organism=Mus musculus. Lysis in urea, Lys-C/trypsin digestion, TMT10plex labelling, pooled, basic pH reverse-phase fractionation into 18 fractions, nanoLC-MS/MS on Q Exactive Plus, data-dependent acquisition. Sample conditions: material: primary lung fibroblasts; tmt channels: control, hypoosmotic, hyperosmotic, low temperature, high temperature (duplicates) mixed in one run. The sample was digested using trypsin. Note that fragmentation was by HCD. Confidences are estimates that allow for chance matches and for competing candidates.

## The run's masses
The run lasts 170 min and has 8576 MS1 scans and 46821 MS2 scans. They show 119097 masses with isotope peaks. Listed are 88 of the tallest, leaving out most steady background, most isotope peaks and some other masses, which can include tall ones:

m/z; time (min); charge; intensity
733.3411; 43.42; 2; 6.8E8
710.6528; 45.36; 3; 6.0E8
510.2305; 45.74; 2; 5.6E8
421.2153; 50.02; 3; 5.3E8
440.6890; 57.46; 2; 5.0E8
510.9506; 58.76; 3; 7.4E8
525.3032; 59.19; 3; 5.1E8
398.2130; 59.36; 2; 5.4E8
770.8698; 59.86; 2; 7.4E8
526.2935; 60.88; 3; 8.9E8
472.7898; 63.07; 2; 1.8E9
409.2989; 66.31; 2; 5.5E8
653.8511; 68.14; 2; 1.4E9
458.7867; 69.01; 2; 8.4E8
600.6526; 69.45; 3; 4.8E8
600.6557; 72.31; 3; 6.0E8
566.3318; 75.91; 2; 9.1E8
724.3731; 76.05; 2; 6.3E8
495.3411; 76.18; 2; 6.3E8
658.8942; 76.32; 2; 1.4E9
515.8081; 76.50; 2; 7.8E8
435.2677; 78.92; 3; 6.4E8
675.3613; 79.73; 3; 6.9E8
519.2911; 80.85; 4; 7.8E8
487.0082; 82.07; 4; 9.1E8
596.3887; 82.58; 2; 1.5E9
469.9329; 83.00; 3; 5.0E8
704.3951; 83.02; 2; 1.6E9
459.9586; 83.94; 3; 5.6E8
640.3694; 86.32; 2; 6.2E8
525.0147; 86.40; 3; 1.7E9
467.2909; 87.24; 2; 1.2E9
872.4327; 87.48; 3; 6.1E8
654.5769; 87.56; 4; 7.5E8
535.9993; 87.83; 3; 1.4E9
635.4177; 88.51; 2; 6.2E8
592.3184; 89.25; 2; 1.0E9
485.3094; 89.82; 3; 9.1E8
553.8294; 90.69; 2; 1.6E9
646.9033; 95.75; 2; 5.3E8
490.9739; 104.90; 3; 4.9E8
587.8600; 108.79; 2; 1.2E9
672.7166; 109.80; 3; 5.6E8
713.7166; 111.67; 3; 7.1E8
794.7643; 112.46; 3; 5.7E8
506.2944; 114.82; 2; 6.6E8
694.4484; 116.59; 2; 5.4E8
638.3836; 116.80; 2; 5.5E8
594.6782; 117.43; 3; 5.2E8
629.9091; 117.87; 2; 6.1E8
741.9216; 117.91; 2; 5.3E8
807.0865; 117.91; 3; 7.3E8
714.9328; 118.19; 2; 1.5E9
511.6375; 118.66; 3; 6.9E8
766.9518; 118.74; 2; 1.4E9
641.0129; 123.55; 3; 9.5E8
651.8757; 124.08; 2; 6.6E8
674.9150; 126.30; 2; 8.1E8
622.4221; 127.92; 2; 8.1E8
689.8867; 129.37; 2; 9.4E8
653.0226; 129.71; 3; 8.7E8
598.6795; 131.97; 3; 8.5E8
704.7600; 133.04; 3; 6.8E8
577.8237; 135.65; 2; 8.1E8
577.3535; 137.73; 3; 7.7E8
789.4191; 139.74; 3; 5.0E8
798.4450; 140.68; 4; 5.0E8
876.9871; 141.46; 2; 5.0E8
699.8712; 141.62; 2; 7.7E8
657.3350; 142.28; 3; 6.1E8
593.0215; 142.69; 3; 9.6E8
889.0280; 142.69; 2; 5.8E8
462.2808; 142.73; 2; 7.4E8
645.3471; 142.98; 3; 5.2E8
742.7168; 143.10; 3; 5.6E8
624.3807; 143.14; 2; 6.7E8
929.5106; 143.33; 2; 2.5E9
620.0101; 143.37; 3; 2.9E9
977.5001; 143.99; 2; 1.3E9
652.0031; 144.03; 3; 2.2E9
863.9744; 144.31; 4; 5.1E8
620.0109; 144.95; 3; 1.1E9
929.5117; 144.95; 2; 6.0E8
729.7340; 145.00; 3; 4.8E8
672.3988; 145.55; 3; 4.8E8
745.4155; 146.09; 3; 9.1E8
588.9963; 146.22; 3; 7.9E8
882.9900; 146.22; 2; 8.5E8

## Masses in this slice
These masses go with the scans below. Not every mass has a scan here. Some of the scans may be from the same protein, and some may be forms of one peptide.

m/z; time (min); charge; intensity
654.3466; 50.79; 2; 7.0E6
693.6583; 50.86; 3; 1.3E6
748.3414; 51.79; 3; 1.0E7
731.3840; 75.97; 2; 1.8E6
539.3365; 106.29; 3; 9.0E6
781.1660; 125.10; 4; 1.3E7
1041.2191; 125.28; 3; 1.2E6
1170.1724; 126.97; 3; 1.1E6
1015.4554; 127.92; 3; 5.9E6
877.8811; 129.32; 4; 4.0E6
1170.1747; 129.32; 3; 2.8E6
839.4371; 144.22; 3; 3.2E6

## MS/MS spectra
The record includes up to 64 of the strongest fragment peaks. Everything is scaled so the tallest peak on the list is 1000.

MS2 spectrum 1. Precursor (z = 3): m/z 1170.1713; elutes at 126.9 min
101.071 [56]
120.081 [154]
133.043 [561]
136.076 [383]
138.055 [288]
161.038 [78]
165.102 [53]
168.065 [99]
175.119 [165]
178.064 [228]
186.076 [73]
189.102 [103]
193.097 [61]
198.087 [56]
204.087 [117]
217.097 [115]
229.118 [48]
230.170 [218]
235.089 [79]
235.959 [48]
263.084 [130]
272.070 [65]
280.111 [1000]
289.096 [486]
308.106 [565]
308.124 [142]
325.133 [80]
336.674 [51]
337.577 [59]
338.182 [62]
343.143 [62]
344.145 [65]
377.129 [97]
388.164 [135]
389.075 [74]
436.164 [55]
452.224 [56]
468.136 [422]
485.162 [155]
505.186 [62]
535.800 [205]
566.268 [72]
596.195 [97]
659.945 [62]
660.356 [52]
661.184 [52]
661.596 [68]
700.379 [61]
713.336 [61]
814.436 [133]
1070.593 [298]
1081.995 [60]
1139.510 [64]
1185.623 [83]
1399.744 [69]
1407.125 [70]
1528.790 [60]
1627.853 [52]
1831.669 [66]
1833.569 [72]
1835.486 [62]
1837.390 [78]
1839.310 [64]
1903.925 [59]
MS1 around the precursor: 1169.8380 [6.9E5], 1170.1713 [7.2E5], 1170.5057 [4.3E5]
Matches:
* C[+57.0215]FC[+57.0215]QVSGYLDDC[+57.0215]TC[+57.0215]DVETIDK[+229.1629]FNNYR - very strong, 99%
Protein: ERO1-like protein alpha (Ero1a, Q8R180)
Explained peaks: imm Q = 101.07, imm F = 120.08, a1 = 133.04, imm Y = 136.08, y1 = 175.12, int(LD) = 229.12, tag ion = 230.17, a2 = 280.11, int(C[+57.0215]Q) = 289.10, b2 = 308.11, int(SGY) = 308.12, y2 = 338.18, int(LDD) = 344.15, int(C[+57.0215]QV) = 388.16, int(FC[+57.0215]Q) = 436.16, y3 = 452.22, b3 = 468.14, y6++ = 535.80, y4 = 566.27, b4 = 596.20, y9++ = 700.38, y5 = 713.34, y11++ = 814.44, y6 = 1070.59, y7 = 1185.62, y9 = 1399.74, y10 = 1528.79, y11 = 1627.85

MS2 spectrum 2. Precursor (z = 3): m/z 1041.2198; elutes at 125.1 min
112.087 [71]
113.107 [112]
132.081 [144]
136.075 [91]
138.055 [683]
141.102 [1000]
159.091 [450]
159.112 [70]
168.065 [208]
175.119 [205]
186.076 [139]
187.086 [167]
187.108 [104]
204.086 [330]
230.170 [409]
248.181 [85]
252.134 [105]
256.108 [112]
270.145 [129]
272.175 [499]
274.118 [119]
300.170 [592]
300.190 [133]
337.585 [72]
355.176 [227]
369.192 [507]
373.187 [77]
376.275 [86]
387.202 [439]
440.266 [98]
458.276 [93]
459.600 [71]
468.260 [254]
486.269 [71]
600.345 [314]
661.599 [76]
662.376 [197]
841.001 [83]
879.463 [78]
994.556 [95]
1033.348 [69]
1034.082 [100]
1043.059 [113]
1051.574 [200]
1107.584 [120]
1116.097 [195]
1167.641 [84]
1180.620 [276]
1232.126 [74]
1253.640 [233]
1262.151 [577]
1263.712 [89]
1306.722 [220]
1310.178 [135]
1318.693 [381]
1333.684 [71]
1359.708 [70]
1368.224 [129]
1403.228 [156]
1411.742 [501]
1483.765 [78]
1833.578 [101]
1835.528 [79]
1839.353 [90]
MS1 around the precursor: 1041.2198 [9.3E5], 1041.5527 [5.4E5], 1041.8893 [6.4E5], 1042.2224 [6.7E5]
Matches:
* IWSVIYEENC[+57.0215]FK[+229.1629]PQTIQRPLASGR - very strong, 99%
Protein: ERO1-like protein alpha (Ero1a, Q8R180)
Explained peaks: imm R-NH3 = 112.09, imm Y = 136.08, imm W = 159.09, int(SV-CO) = 159.11, y1 = 175.12, int(SV) = 187.11, tag ion = 230.17, int(WS-H2O) = 256.11, a2 = 272.18, int(WS) = 274.12, b2 = 300.17, int(SVI) = 300.19, int(WSV-H2O) = 355.18, b3-H2O = 369.19, int(WSV) = 373.19, b3 = 387.20, a4 = 458.28, b4-H2O = 468.26, b4 = 486.27, y6 = 600.35, y12++ = 662.38, y13++ = 841.00, y15++ = 994.56, y16-NH3++ = 1043.06, y16++ = 1051.57, y17-NH3++ = 1107.58, y17++ = 1116.10, y18++ = 1180.62, y19-NH3++ = 1253.64, y19++ = 1262.15, y12-NH3 = 1306.72, b19++ = 1310.18, y20++ = 1318.69, y21-NH3++ = 1359.71, y21++ = 1368.22, y22-NH3++ = 1403.23, y22++ = 1411.74

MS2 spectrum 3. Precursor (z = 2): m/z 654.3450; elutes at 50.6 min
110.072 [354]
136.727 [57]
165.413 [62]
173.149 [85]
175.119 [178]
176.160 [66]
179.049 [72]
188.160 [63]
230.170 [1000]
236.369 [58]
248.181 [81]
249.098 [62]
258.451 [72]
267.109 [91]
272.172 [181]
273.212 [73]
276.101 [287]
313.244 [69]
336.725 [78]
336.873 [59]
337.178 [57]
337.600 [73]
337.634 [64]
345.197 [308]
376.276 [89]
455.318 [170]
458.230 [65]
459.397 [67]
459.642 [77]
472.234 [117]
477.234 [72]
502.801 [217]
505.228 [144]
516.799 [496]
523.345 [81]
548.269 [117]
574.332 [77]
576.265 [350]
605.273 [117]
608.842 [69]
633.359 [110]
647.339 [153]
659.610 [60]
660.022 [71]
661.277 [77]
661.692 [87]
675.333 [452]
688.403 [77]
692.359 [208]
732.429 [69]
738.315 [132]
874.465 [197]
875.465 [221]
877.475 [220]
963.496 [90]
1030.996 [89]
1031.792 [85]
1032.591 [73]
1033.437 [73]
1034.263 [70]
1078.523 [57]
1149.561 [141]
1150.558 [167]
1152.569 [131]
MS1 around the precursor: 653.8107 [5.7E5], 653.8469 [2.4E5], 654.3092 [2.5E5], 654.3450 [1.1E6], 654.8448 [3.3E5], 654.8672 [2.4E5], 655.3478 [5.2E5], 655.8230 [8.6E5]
Matches:
* [+229.1629]-DC[+57.0215]AVK[+229.1629]PC[+57.0215] - very strong, 98%
Protein: ERO1-like protein alpha (Ero1a, Q8R180)
Explained peaks: y1 = 179.05, tag ion = 230.17, y2 = 276.10, b1 = 345.20, a2 = 477.23, b2 = 505.23, b5++ = 516.80, a3 = 548.27, b3 = 576.27, y3 = 633.36, a4 = 647.34, b4 = 675.33, int(C[+57.0215]AVK[+229.1629]) = 688.40, y4 = 732.43, y6 = 963.50, b5 = 1032.59

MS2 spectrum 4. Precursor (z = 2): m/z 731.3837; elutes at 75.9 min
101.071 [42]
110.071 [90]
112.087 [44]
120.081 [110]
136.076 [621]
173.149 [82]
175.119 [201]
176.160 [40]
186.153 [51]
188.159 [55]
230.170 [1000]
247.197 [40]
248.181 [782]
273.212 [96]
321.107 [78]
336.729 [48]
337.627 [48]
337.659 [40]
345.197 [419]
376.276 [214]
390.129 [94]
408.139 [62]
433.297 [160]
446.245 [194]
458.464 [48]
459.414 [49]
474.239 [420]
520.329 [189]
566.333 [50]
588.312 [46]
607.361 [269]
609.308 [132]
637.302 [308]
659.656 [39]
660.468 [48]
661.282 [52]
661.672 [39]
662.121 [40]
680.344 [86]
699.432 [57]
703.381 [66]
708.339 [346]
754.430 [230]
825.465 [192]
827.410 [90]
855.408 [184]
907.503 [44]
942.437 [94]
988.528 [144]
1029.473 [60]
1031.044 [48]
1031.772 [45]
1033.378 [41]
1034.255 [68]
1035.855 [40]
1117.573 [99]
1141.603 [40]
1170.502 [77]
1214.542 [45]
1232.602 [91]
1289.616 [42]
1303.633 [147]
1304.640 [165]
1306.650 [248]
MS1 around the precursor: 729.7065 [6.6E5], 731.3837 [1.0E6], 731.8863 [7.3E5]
Matches:
* [+229.1629]-DEYAFSSGK[+229.1629] - very strong, 99%
Protein: DNA topoisomerase 2-beta (Top2b, Q64511)
Explained peaks: imm F = 120.08, imm Y = 136.08, tag ion = 230.17, b1 = 345.20, y1 = 376.28, y2 = 433.30, a2 = 446.25, b2 = 474.24, y3 = 520.33, y4 = 607.36, a3 = 609.31, b3 = 637.30, a4 = 680.34, b4 = 708.34, y5 = 754.43, y6 = 825.47, a5 = 827.41, b5 = 855.41, b6 = 942.44, y7 = 988.53, b7 = 1029.47, y8 = 1117.57

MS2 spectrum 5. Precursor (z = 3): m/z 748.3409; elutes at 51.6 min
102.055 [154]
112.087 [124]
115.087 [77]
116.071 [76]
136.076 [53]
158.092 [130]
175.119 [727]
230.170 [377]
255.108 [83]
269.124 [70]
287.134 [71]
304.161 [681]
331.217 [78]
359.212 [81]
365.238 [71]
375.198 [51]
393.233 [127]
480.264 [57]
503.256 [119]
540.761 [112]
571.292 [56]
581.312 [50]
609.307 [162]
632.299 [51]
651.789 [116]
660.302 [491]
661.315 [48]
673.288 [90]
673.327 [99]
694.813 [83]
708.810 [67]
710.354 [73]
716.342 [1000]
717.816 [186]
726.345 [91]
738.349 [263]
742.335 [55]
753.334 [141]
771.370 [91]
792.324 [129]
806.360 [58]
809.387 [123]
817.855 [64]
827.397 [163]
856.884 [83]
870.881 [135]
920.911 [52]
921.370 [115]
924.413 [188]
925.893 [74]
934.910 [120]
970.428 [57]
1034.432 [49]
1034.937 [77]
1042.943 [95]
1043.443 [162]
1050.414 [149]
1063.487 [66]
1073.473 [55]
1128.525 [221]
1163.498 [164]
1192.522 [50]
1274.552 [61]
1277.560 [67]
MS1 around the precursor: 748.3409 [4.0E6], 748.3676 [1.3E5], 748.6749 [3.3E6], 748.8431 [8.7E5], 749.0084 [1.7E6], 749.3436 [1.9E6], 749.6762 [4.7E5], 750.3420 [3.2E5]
Matches:
* [+229.1629]-YSEEAN[+0.9840]RIEEC[+57.0215]EQAER - very strong, 99%
Protein: ERO1-like protein alpha (Ero1a, Q8R180)
Explained peaks: imm E = 102.06, imm R-NH3 = 112.09, imm Y = 136.08, y1-NH3 = 158.09, y1 = 175.12, tag ion = 230.17, y2-NH3 = 287.13, y2 = 304.16, a1 = 365.24, y3 = 375.20, b1 = 393.23, b2 = 480.26, y4 = 503.26, b7++ = 540.76, a3 = 581.31, b3 = 609.31, y5 = 632.30, y10-NH3++ = 651.79, y10++ = 660.30, y11-H2O++ = 708.81, a4 = 710.35, y11++ = 717.82, b10++ = 726.35, b4 = 738.35, parent-H2O+++ = 742.34, y12++ = 753.33, y6 = 792.32, b11++ = 806.36, b5 = 809.39, y13++ = 817.86, b12++ = 870.88, y7 = 921.37, b6 = 924.41, y15++ = 925.89, b13++ = 934.91, b14++ = 970.43, y8 = 1050.41, b7-NH3 = 1063.49, y9 = 1163.50

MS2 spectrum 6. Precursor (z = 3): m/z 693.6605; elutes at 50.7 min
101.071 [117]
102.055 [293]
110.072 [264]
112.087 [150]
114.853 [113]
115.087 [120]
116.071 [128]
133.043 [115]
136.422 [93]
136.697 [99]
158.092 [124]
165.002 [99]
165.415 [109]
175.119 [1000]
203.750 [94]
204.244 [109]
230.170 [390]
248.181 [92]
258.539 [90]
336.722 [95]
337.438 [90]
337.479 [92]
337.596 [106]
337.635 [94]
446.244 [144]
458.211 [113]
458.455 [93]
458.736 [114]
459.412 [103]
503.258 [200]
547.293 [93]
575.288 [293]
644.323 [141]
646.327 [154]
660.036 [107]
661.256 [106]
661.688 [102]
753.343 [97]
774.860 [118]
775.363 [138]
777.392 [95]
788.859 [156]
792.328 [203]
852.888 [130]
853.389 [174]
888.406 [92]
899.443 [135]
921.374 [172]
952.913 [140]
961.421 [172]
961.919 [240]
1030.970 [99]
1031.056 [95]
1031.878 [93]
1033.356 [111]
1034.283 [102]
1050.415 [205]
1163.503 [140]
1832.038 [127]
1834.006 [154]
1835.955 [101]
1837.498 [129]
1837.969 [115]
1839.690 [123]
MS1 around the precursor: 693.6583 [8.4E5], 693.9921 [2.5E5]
Compared with scan 5, the neutral mass is about 164.04 Da lighter. Recurring here: scan 5's y1, y4, y6, y7, y8 and y9. Moved by the same mass, divided by the ion's charge: scan 5's b7++ to 458.74 (b6++ here), b10++ to 644.32 (b9++ here), b12++ to 788.86 (b11++ here), b13++ to 852.89 (b12++ here), b14++ to 888.41 (b13++ here).
Matches:
* [+229.1629]-SEEANRIEEC[+57.0215]EQAER - very strong, 99%
Protein: ERO1-like protein alpha (Ero1a, Q8R180)
Explained peaks: imm Q = 101.07, imm E = 102.06, imm R-NH3 = 112.09, imm C(cam) = 133.04, y1-NH3 = 158.09, y1 = 175.12, tag ion = 230.17, b2 = 446.24, b6++ = 458.74, y4 = 503.26, a3 = 547.29, b3 = 575.29, b9++ = 644.32, b4 = 646.33, b11++ = 788.86, y6 = 792.33, b12++ = 852.89, b12++ M+1 = 853.39, b13++ = 888.41, b6-NH3 = 899.44, y7 = 921.37, y8 = 1050.42, y9 = 1163.50

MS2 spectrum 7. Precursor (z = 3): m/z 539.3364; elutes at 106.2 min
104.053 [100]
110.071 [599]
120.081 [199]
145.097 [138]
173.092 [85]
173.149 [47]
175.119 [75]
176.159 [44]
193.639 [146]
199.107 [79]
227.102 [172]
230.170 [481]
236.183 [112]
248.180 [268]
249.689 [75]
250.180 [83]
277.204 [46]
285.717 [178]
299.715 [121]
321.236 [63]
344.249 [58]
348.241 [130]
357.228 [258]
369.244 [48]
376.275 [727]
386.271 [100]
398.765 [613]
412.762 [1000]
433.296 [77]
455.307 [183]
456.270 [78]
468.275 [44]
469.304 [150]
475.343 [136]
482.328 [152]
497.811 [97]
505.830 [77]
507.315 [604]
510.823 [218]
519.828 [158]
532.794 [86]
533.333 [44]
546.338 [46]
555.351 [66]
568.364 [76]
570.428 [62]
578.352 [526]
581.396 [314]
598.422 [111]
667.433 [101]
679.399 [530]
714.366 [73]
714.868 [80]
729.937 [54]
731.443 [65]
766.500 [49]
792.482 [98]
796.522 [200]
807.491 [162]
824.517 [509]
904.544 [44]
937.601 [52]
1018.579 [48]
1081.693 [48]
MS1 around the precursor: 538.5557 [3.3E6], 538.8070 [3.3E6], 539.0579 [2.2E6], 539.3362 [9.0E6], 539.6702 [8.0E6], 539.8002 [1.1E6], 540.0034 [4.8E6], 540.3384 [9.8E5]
Matches:
* [+229.1629]-RIVPEITAMK[+229.1629] - very strong, 99%
Protein: DNA topoisomerase 2-beta (Top2b, Q64511)
Explained peaks: imm M = 104.05, int(TA-CO) = 145.10, int(TA) = 173.09, b1++ = 193.64, int(PE-CO) = 199.11, int(PE) = 227.10, tag ion = 230.17, b2++ = 250.18, b3++ = 299.72, b4++ = 348.24, y1 = 376.28, b1 = 386.27, b5++ = 412.76, b6++ = 469.30, b2-NH3 = 482.33, y2 = 507.32, b7-H2O++ = 510.82, b7++ = 519.83, parent-H2O+++ = 533.33, b8-H2O++ = 546.34, b8++ = 555.35, a3 = 570.43, y3 = 578.35, b3-NH3 = 581.40, b3 = 598.42, y4 = 679.40, y5 = 792.48, a5 = 796.52, b5-NH3 = 807.49, b5 = 824.52, b6 = 937.60, y7 = 1018.58

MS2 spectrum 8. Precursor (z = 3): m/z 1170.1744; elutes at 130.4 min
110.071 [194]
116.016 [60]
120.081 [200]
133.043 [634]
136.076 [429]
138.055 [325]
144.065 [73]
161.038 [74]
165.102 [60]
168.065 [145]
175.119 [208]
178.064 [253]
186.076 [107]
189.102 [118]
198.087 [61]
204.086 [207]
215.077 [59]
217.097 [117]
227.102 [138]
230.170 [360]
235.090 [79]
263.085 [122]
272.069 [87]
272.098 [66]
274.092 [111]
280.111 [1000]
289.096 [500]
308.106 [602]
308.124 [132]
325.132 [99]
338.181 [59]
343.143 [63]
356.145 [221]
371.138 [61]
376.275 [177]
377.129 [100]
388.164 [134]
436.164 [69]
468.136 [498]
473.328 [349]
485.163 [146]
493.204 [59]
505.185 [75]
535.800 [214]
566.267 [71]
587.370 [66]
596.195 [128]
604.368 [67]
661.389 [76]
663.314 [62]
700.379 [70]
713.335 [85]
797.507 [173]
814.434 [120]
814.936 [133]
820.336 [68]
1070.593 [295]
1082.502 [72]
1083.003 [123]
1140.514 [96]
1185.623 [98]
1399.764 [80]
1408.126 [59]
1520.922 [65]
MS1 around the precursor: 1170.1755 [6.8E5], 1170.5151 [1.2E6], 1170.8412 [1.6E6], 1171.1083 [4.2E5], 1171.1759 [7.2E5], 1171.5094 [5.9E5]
Same precursor as scan 1, but 3 min later. The peaks in common include that scan's y2, y4, y5, y6, y6++, y7, y9++ and y11++.
Matches:
* C[+57.0215]FC[+57.0215]QVSGYLDDC[+57.0215]TC[+57.0215]DVETIDK[+229.1629]FNNYR - strong, 90%
Protein: ERO1-like protein alpha (Ero1a, Q8R180)
Explained peaks: imm F = 120.08, a1 = 133.04, imm Y = 136.08, y1 = 175.12, tag ion = 230.17, a2 = 280.11, int(C[+57.0215]Q) = 289.10, b2 = 308.11, int(SGY) = 308.12, y2 = 338.18, int(C[+57.0215]QV) = 388.16, int(FC[+57.0215]Q) = 436.16, b3 = 468.14, y6++ = 535.80, y4 = 566.27, b4 = 596.20, y9++ = 700.38, y5 = 713.34, y11++ = 814.43, y11++ M+1 = 814.94, y6 = 1070.59, y15++ = 1082.50, y15++ M+1 = 1083.00, y7 = 1185.62

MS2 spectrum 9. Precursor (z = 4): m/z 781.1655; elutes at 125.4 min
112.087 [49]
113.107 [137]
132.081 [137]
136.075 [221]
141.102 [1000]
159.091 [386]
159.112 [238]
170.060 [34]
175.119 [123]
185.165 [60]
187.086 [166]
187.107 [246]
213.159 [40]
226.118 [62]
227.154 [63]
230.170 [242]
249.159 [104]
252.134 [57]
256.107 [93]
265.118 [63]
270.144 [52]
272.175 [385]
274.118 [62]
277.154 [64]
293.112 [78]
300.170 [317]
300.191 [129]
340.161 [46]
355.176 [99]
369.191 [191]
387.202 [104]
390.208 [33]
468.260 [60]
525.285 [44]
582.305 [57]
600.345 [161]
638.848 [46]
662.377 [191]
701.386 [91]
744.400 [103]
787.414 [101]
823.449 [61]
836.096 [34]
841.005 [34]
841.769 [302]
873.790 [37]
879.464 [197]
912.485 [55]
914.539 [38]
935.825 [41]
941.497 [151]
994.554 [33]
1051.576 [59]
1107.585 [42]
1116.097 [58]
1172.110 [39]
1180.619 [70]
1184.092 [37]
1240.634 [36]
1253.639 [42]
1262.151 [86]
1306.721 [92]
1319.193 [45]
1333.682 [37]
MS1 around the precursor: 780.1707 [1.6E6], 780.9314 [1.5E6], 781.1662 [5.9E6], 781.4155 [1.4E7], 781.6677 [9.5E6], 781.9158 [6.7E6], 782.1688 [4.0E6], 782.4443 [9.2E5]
Same neutral mass as scan 2, in a different charge state and at about the same time. Recurring here: scan 2's y6, y12++, y13++, y15++, y16++, y17++, y18++ and y19++.
Matches:
* IWSVIYEENC[+57.0215]FK[+229.1629]PQTIQRPLASGR - very strong, 99%
Protein: ERO1-like protein alpha (Ero1a, Q8R180)
Explained peaks: imm R-NH3 = 112.09, imm Y = 136.08, imm W = 159.09, int(SV-CO) = 159.11, y1 = 175.12, int(VI-CO) = 185.17, int(SV) = 187.11, int(VI) = 213.16, int(PQ) = 226.12, tag ion = 230.17, int(IY-CO) = 249.16, int(WS-H2O) = 256.11, int(YE-CO) = 265.12, a2 = 272.18, int(WS) = 274.12, int(IY) = 277.15, int(YE) = 293.11, b2 = 300.17, int(SVI) = 300.19, b3-H2O = 369.19, b3 = 387.20, y4 = 390.21, b4-H2O = 468.26, y6 = 600.35, y12++ = 662.38, y16+++ = 701.39, y17+++ = 744.40, y18+++ = 787.41, y13++ = 841.01, y19+++ = 841.77, b19+++ = 873.79, y20+++ = 879.46, y21+++ = 912.49, y14++ = 914.54, y22+++ = 941.50, y15++ = 994.55, y16++ = 1051.58, y17-NH3++ = 1107.59, y17++ = 1116.10, y18-NH3++ = 1172.11, y18++ = 1180.62, y19-NH3++ = 1253.64, y19++ = 1262.15, y12-NH3 = 1306.72

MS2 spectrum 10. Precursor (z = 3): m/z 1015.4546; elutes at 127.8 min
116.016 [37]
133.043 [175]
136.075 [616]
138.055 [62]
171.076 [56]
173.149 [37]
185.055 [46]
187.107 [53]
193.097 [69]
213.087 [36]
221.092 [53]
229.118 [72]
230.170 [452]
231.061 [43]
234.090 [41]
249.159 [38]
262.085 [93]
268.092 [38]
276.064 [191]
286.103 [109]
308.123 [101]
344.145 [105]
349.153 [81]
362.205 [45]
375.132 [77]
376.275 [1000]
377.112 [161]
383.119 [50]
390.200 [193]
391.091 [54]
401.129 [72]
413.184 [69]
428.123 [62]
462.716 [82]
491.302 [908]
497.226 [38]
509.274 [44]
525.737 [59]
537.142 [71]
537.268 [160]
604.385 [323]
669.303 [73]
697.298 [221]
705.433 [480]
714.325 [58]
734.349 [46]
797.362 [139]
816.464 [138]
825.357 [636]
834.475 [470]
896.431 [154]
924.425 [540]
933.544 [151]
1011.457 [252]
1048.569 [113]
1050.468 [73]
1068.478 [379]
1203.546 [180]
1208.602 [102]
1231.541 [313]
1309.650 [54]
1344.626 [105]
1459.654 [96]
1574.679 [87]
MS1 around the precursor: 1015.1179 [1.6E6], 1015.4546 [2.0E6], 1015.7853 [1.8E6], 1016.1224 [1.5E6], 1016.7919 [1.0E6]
Matches:
* [+229.1629]-C[+57.0215]FC[+57.0215]QVSGYLDDC[+57.0215]TC[+57.0215]DVETIDK[+229.1629] isolated at M+1 - very strong, 99%
Protein: ERO1-like protein alpha (Ero1a, Q8R180)
Explained peaks: imm C(cam) = 133.04, imm Y = 136.08, int(VS) = 187.11, int(GY-CO) = 193.10, int(GY) = 221.09, int(LD) = 229.12, tag ion = 230.17, int(DD) = 231.06, int(C[+57.0215]T-CO) = 234.09, int(C[+57.0215]T) = 262.09, int(DC[+57.0215]) = 276.06, int(SGY) = 308.12, int(LDD) = 344.15, a1 = 362.21, int(C[+57.0215]DV) = 375.13, y1 = 376.28, int(DC[+57.0215]T) = 377.11, b1 = 390.20, int(DDC[+57.0215]) = 391.09, y2 = 491.30, a2 = 509.27, int(DC[+57.0215]TC[+57.0215]) = 537.14, b2 = 537.27, y3 = 604.39, a3 = 669.30, b3 = 697.30, y4 = 705.43, a4 = 797.36, y5-H2O = 816.46, b4 = 825.36, y5 = 834.48, a5 = 896.43, b5 = 924.43, y6 = 933.54, b6 = 1011.46, y7 = 1048.57, b7-H2O = 1050.47, b7 = 1068.48, a8 = 1203.55, y8 = 1208.60, b8 = 1231.54, y9 = 1309.65, b9 = 1344.63, b10 = 1459.65, b11 = 1574.68

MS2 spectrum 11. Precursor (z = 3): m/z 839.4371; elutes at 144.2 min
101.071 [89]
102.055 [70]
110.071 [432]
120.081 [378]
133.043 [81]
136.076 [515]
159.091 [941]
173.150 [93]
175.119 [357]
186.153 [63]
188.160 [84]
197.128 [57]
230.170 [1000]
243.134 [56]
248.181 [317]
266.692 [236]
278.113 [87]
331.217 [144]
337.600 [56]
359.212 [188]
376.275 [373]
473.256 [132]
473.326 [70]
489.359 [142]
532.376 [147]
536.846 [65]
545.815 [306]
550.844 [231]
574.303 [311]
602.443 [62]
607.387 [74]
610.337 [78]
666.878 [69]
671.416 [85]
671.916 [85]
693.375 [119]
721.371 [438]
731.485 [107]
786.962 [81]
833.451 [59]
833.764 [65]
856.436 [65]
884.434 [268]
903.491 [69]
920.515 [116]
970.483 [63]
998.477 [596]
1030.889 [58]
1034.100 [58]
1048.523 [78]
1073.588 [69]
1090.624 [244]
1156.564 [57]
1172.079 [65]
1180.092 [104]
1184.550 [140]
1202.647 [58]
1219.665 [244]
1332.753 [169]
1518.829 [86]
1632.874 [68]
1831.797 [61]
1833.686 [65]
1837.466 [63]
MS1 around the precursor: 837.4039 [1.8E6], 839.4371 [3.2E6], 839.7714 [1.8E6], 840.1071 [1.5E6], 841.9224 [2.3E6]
Matches:
* [+229.1629]-ENTFYNWLEGLC[+57.0215]VEK[+229.1629]R - very strong, 99%
Protein: ERO1-like protein alpha (Ero1a, Q8R180)
Explained peaks: imm E = 102.06, imm F = 120.08, imm C(cam) = 133.04, imm Y = 136.08, imm W = 159.09, y1 = 175.12, tag ion = 230.17, int(LE) = 243.13, y2++ = 266.69, int(YN) = 278.11, y3++ = 331.22, b1 = 359.21, b2 = 473.26, y2 = 532.38, y7++ = 545.82, b3 = 574.30, y8++ = 610.34, y9++ = 666.88, a4 = 693.38, b4 = 721.37, parent-NH3+++ = 833.76, a5 = 856.44, b5 = 884.43, y5-NH3 = 903.49, y5 = 920.52, a6 = 970.48, b6 = 998.48, y7-NH3 = 1073.59, y7 = 1090.62, a7 = 1156.56, b7 = 1184.55, y8-NH3 = 1202.65, y8 = 1219.67, y9 = 1332.75, y10 = 1518.83, y11 = 1632.87

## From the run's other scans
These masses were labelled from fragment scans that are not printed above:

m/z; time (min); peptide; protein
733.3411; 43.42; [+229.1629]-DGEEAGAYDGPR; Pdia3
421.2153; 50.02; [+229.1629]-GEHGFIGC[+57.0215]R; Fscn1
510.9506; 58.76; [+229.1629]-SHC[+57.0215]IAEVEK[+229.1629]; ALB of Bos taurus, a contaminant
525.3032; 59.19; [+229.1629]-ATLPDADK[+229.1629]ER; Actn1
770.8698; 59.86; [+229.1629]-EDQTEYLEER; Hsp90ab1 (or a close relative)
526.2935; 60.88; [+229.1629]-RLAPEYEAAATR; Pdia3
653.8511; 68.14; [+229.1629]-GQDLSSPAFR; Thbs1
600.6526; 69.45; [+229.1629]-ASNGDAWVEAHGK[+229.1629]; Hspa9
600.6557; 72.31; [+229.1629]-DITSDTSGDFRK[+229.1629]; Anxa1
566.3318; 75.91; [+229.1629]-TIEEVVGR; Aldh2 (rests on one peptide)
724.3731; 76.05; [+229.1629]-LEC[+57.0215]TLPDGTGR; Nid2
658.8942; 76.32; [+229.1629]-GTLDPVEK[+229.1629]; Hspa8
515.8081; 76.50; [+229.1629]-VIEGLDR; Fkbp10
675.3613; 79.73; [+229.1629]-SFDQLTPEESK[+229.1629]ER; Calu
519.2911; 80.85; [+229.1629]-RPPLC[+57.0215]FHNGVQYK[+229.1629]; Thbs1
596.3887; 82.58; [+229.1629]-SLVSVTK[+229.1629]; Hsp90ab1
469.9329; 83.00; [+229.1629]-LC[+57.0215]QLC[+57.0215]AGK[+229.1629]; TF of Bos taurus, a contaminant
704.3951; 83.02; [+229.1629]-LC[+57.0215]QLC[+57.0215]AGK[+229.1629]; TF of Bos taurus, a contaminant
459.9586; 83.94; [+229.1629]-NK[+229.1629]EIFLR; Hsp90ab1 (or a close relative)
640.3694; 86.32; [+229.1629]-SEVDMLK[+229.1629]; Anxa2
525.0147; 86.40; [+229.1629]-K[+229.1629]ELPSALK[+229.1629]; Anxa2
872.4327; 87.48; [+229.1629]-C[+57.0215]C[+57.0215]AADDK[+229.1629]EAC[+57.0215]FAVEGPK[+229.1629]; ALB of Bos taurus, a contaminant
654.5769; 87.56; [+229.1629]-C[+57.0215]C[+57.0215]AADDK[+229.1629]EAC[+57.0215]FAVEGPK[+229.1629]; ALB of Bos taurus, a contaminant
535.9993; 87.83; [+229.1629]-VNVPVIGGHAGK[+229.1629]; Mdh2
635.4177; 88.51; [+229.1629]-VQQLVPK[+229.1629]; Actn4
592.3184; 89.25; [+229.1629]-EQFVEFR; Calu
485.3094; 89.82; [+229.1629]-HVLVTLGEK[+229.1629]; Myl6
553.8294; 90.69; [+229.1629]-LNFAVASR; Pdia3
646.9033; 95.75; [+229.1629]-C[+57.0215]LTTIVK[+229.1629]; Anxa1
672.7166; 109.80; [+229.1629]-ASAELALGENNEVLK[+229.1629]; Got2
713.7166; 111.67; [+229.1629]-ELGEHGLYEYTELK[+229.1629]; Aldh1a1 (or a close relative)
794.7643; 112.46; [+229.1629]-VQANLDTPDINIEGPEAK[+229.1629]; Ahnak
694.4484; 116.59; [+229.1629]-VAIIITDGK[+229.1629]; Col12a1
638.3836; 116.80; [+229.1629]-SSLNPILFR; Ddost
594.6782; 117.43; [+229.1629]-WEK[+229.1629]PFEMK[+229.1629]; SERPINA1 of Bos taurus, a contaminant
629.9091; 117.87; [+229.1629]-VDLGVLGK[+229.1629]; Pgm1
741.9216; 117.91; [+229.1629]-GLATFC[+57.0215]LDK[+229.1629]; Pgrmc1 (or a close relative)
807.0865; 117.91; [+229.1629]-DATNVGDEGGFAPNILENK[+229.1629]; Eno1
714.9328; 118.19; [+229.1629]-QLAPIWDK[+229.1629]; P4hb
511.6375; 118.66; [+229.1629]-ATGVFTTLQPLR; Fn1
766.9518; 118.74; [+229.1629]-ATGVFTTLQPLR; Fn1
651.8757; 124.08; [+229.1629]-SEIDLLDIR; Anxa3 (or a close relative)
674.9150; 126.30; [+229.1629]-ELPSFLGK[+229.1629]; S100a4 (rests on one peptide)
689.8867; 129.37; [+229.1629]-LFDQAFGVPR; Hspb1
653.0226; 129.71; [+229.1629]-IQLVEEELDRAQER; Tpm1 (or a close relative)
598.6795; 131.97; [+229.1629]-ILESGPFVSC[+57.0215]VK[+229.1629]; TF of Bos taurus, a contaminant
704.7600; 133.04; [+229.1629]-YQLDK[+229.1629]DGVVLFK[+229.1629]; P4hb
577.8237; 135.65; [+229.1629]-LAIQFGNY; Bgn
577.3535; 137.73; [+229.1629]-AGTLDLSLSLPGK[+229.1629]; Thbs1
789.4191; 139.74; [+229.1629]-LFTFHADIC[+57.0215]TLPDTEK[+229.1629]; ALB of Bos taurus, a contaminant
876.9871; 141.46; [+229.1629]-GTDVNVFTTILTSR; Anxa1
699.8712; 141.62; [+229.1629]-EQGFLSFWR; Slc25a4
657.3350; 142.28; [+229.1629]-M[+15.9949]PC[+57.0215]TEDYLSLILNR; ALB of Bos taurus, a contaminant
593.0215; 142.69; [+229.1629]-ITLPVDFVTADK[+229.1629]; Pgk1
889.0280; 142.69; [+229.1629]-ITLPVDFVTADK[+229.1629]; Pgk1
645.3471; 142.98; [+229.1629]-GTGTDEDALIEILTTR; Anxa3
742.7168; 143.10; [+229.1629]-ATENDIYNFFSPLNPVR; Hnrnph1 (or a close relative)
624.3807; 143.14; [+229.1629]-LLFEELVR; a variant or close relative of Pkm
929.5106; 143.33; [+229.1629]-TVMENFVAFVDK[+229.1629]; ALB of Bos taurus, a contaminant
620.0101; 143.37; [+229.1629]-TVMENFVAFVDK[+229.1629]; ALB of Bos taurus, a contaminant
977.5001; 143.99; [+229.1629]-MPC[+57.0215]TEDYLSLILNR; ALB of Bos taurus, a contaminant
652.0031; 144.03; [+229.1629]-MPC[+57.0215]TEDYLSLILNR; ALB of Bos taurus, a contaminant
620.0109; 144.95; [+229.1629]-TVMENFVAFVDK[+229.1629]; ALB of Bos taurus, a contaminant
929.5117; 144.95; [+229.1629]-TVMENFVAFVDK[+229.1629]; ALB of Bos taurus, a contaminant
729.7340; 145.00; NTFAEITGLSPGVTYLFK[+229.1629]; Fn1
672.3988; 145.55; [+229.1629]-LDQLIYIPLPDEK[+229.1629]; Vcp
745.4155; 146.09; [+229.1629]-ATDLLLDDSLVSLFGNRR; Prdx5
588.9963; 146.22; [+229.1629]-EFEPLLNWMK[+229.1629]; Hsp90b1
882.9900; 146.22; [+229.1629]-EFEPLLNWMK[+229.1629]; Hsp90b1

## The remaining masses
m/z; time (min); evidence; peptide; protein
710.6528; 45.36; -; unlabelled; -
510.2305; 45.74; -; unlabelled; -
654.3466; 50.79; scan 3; [+229.1629]-DC[+57.0215]AVK[+229.1629]PC[+57.0215]; Ero1a
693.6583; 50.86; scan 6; [+229.1629]-SEEANRIEEC[+57.0215]EQAER; Ero1a
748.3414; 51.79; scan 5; [+229.1629]-YSEEAN[+0.9840]RIEEC[+57.0215]EQAER; Ero1a
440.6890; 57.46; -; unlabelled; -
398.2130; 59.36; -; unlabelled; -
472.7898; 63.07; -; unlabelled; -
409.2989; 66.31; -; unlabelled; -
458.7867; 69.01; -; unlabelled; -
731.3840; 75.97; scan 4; [+229.1629]-DEYAFSSGK[+229.1629]; Top2b
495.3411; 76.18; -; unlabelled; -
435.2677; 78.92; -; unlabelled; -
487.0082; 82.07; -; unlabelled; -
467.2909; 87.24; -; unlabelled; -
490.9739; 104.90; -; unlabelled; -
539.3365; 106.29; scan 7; [+229.1629]-RIVPEITAMK[+229.1629]; Top2b
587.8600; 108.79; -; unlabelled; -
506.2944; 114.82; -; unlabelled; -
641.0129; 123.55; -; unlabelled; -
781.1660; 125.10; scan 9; IWSVIYEENC[+57.0215]FK[+229.1629]PQTIQRPLASGR; Ero1a
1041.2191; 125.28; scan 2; IWSVIYEENC[+57.0215]FK[+229.1629]PQTIQRPLASGR; Ero1a
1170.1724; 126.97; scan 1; C[+57.0215]FC[+57.0215]QVSGYLDDC[+57.0215]TC[+57.0215]DVETIDK[+229.1629]FNNYR; Ero1a
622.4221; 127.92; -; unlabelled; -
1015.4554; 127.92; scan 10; [+229.1629]-C[+57.0215]FC[+57.0215]QVSGYLDDC[+57.0215]TC[+57.0215]DVETIDK[+229.1629] isolated at M+1; Ero1a
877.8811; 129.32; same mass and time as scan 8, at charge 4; C[+57.0215]FC[+57.0215]QVSGYLDDC[+57.0215]TC[+57.0215]DVETIDK[+229.1629]FNNYR; Ero1a
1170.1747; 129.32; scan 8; C[+57.0215]FC[+57.0215]QVSGYLDDC[+57.0215]TC[+57.0215]DVETIDK[+229.1629]FNNYR; Ero1a
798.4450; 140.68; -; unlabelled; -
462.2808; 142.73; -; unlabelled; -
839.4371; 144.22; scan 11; [+229.1629]-ENTFYNWLEGLC[+57.0215]VEK[+229.1629]R; Ero1a
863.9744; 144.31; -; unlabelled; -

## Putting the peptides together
- Scans 1, 2, 3, 5, 6, 8, 9, 10 and 11: 7 peptides of ERO1-like protein alpha (Ero1a, Q8R180). These scans cover residues 35-60, 98-104, 120-135, 198-221 and 226-241 of its 464 residues.
- Scans 4 and 7: 2 peptides of DNA topoisomerase 2-beta (Top2b, Q64511). These scans cover residues 1229-1238 and 1406-1414 of its 1612 residues.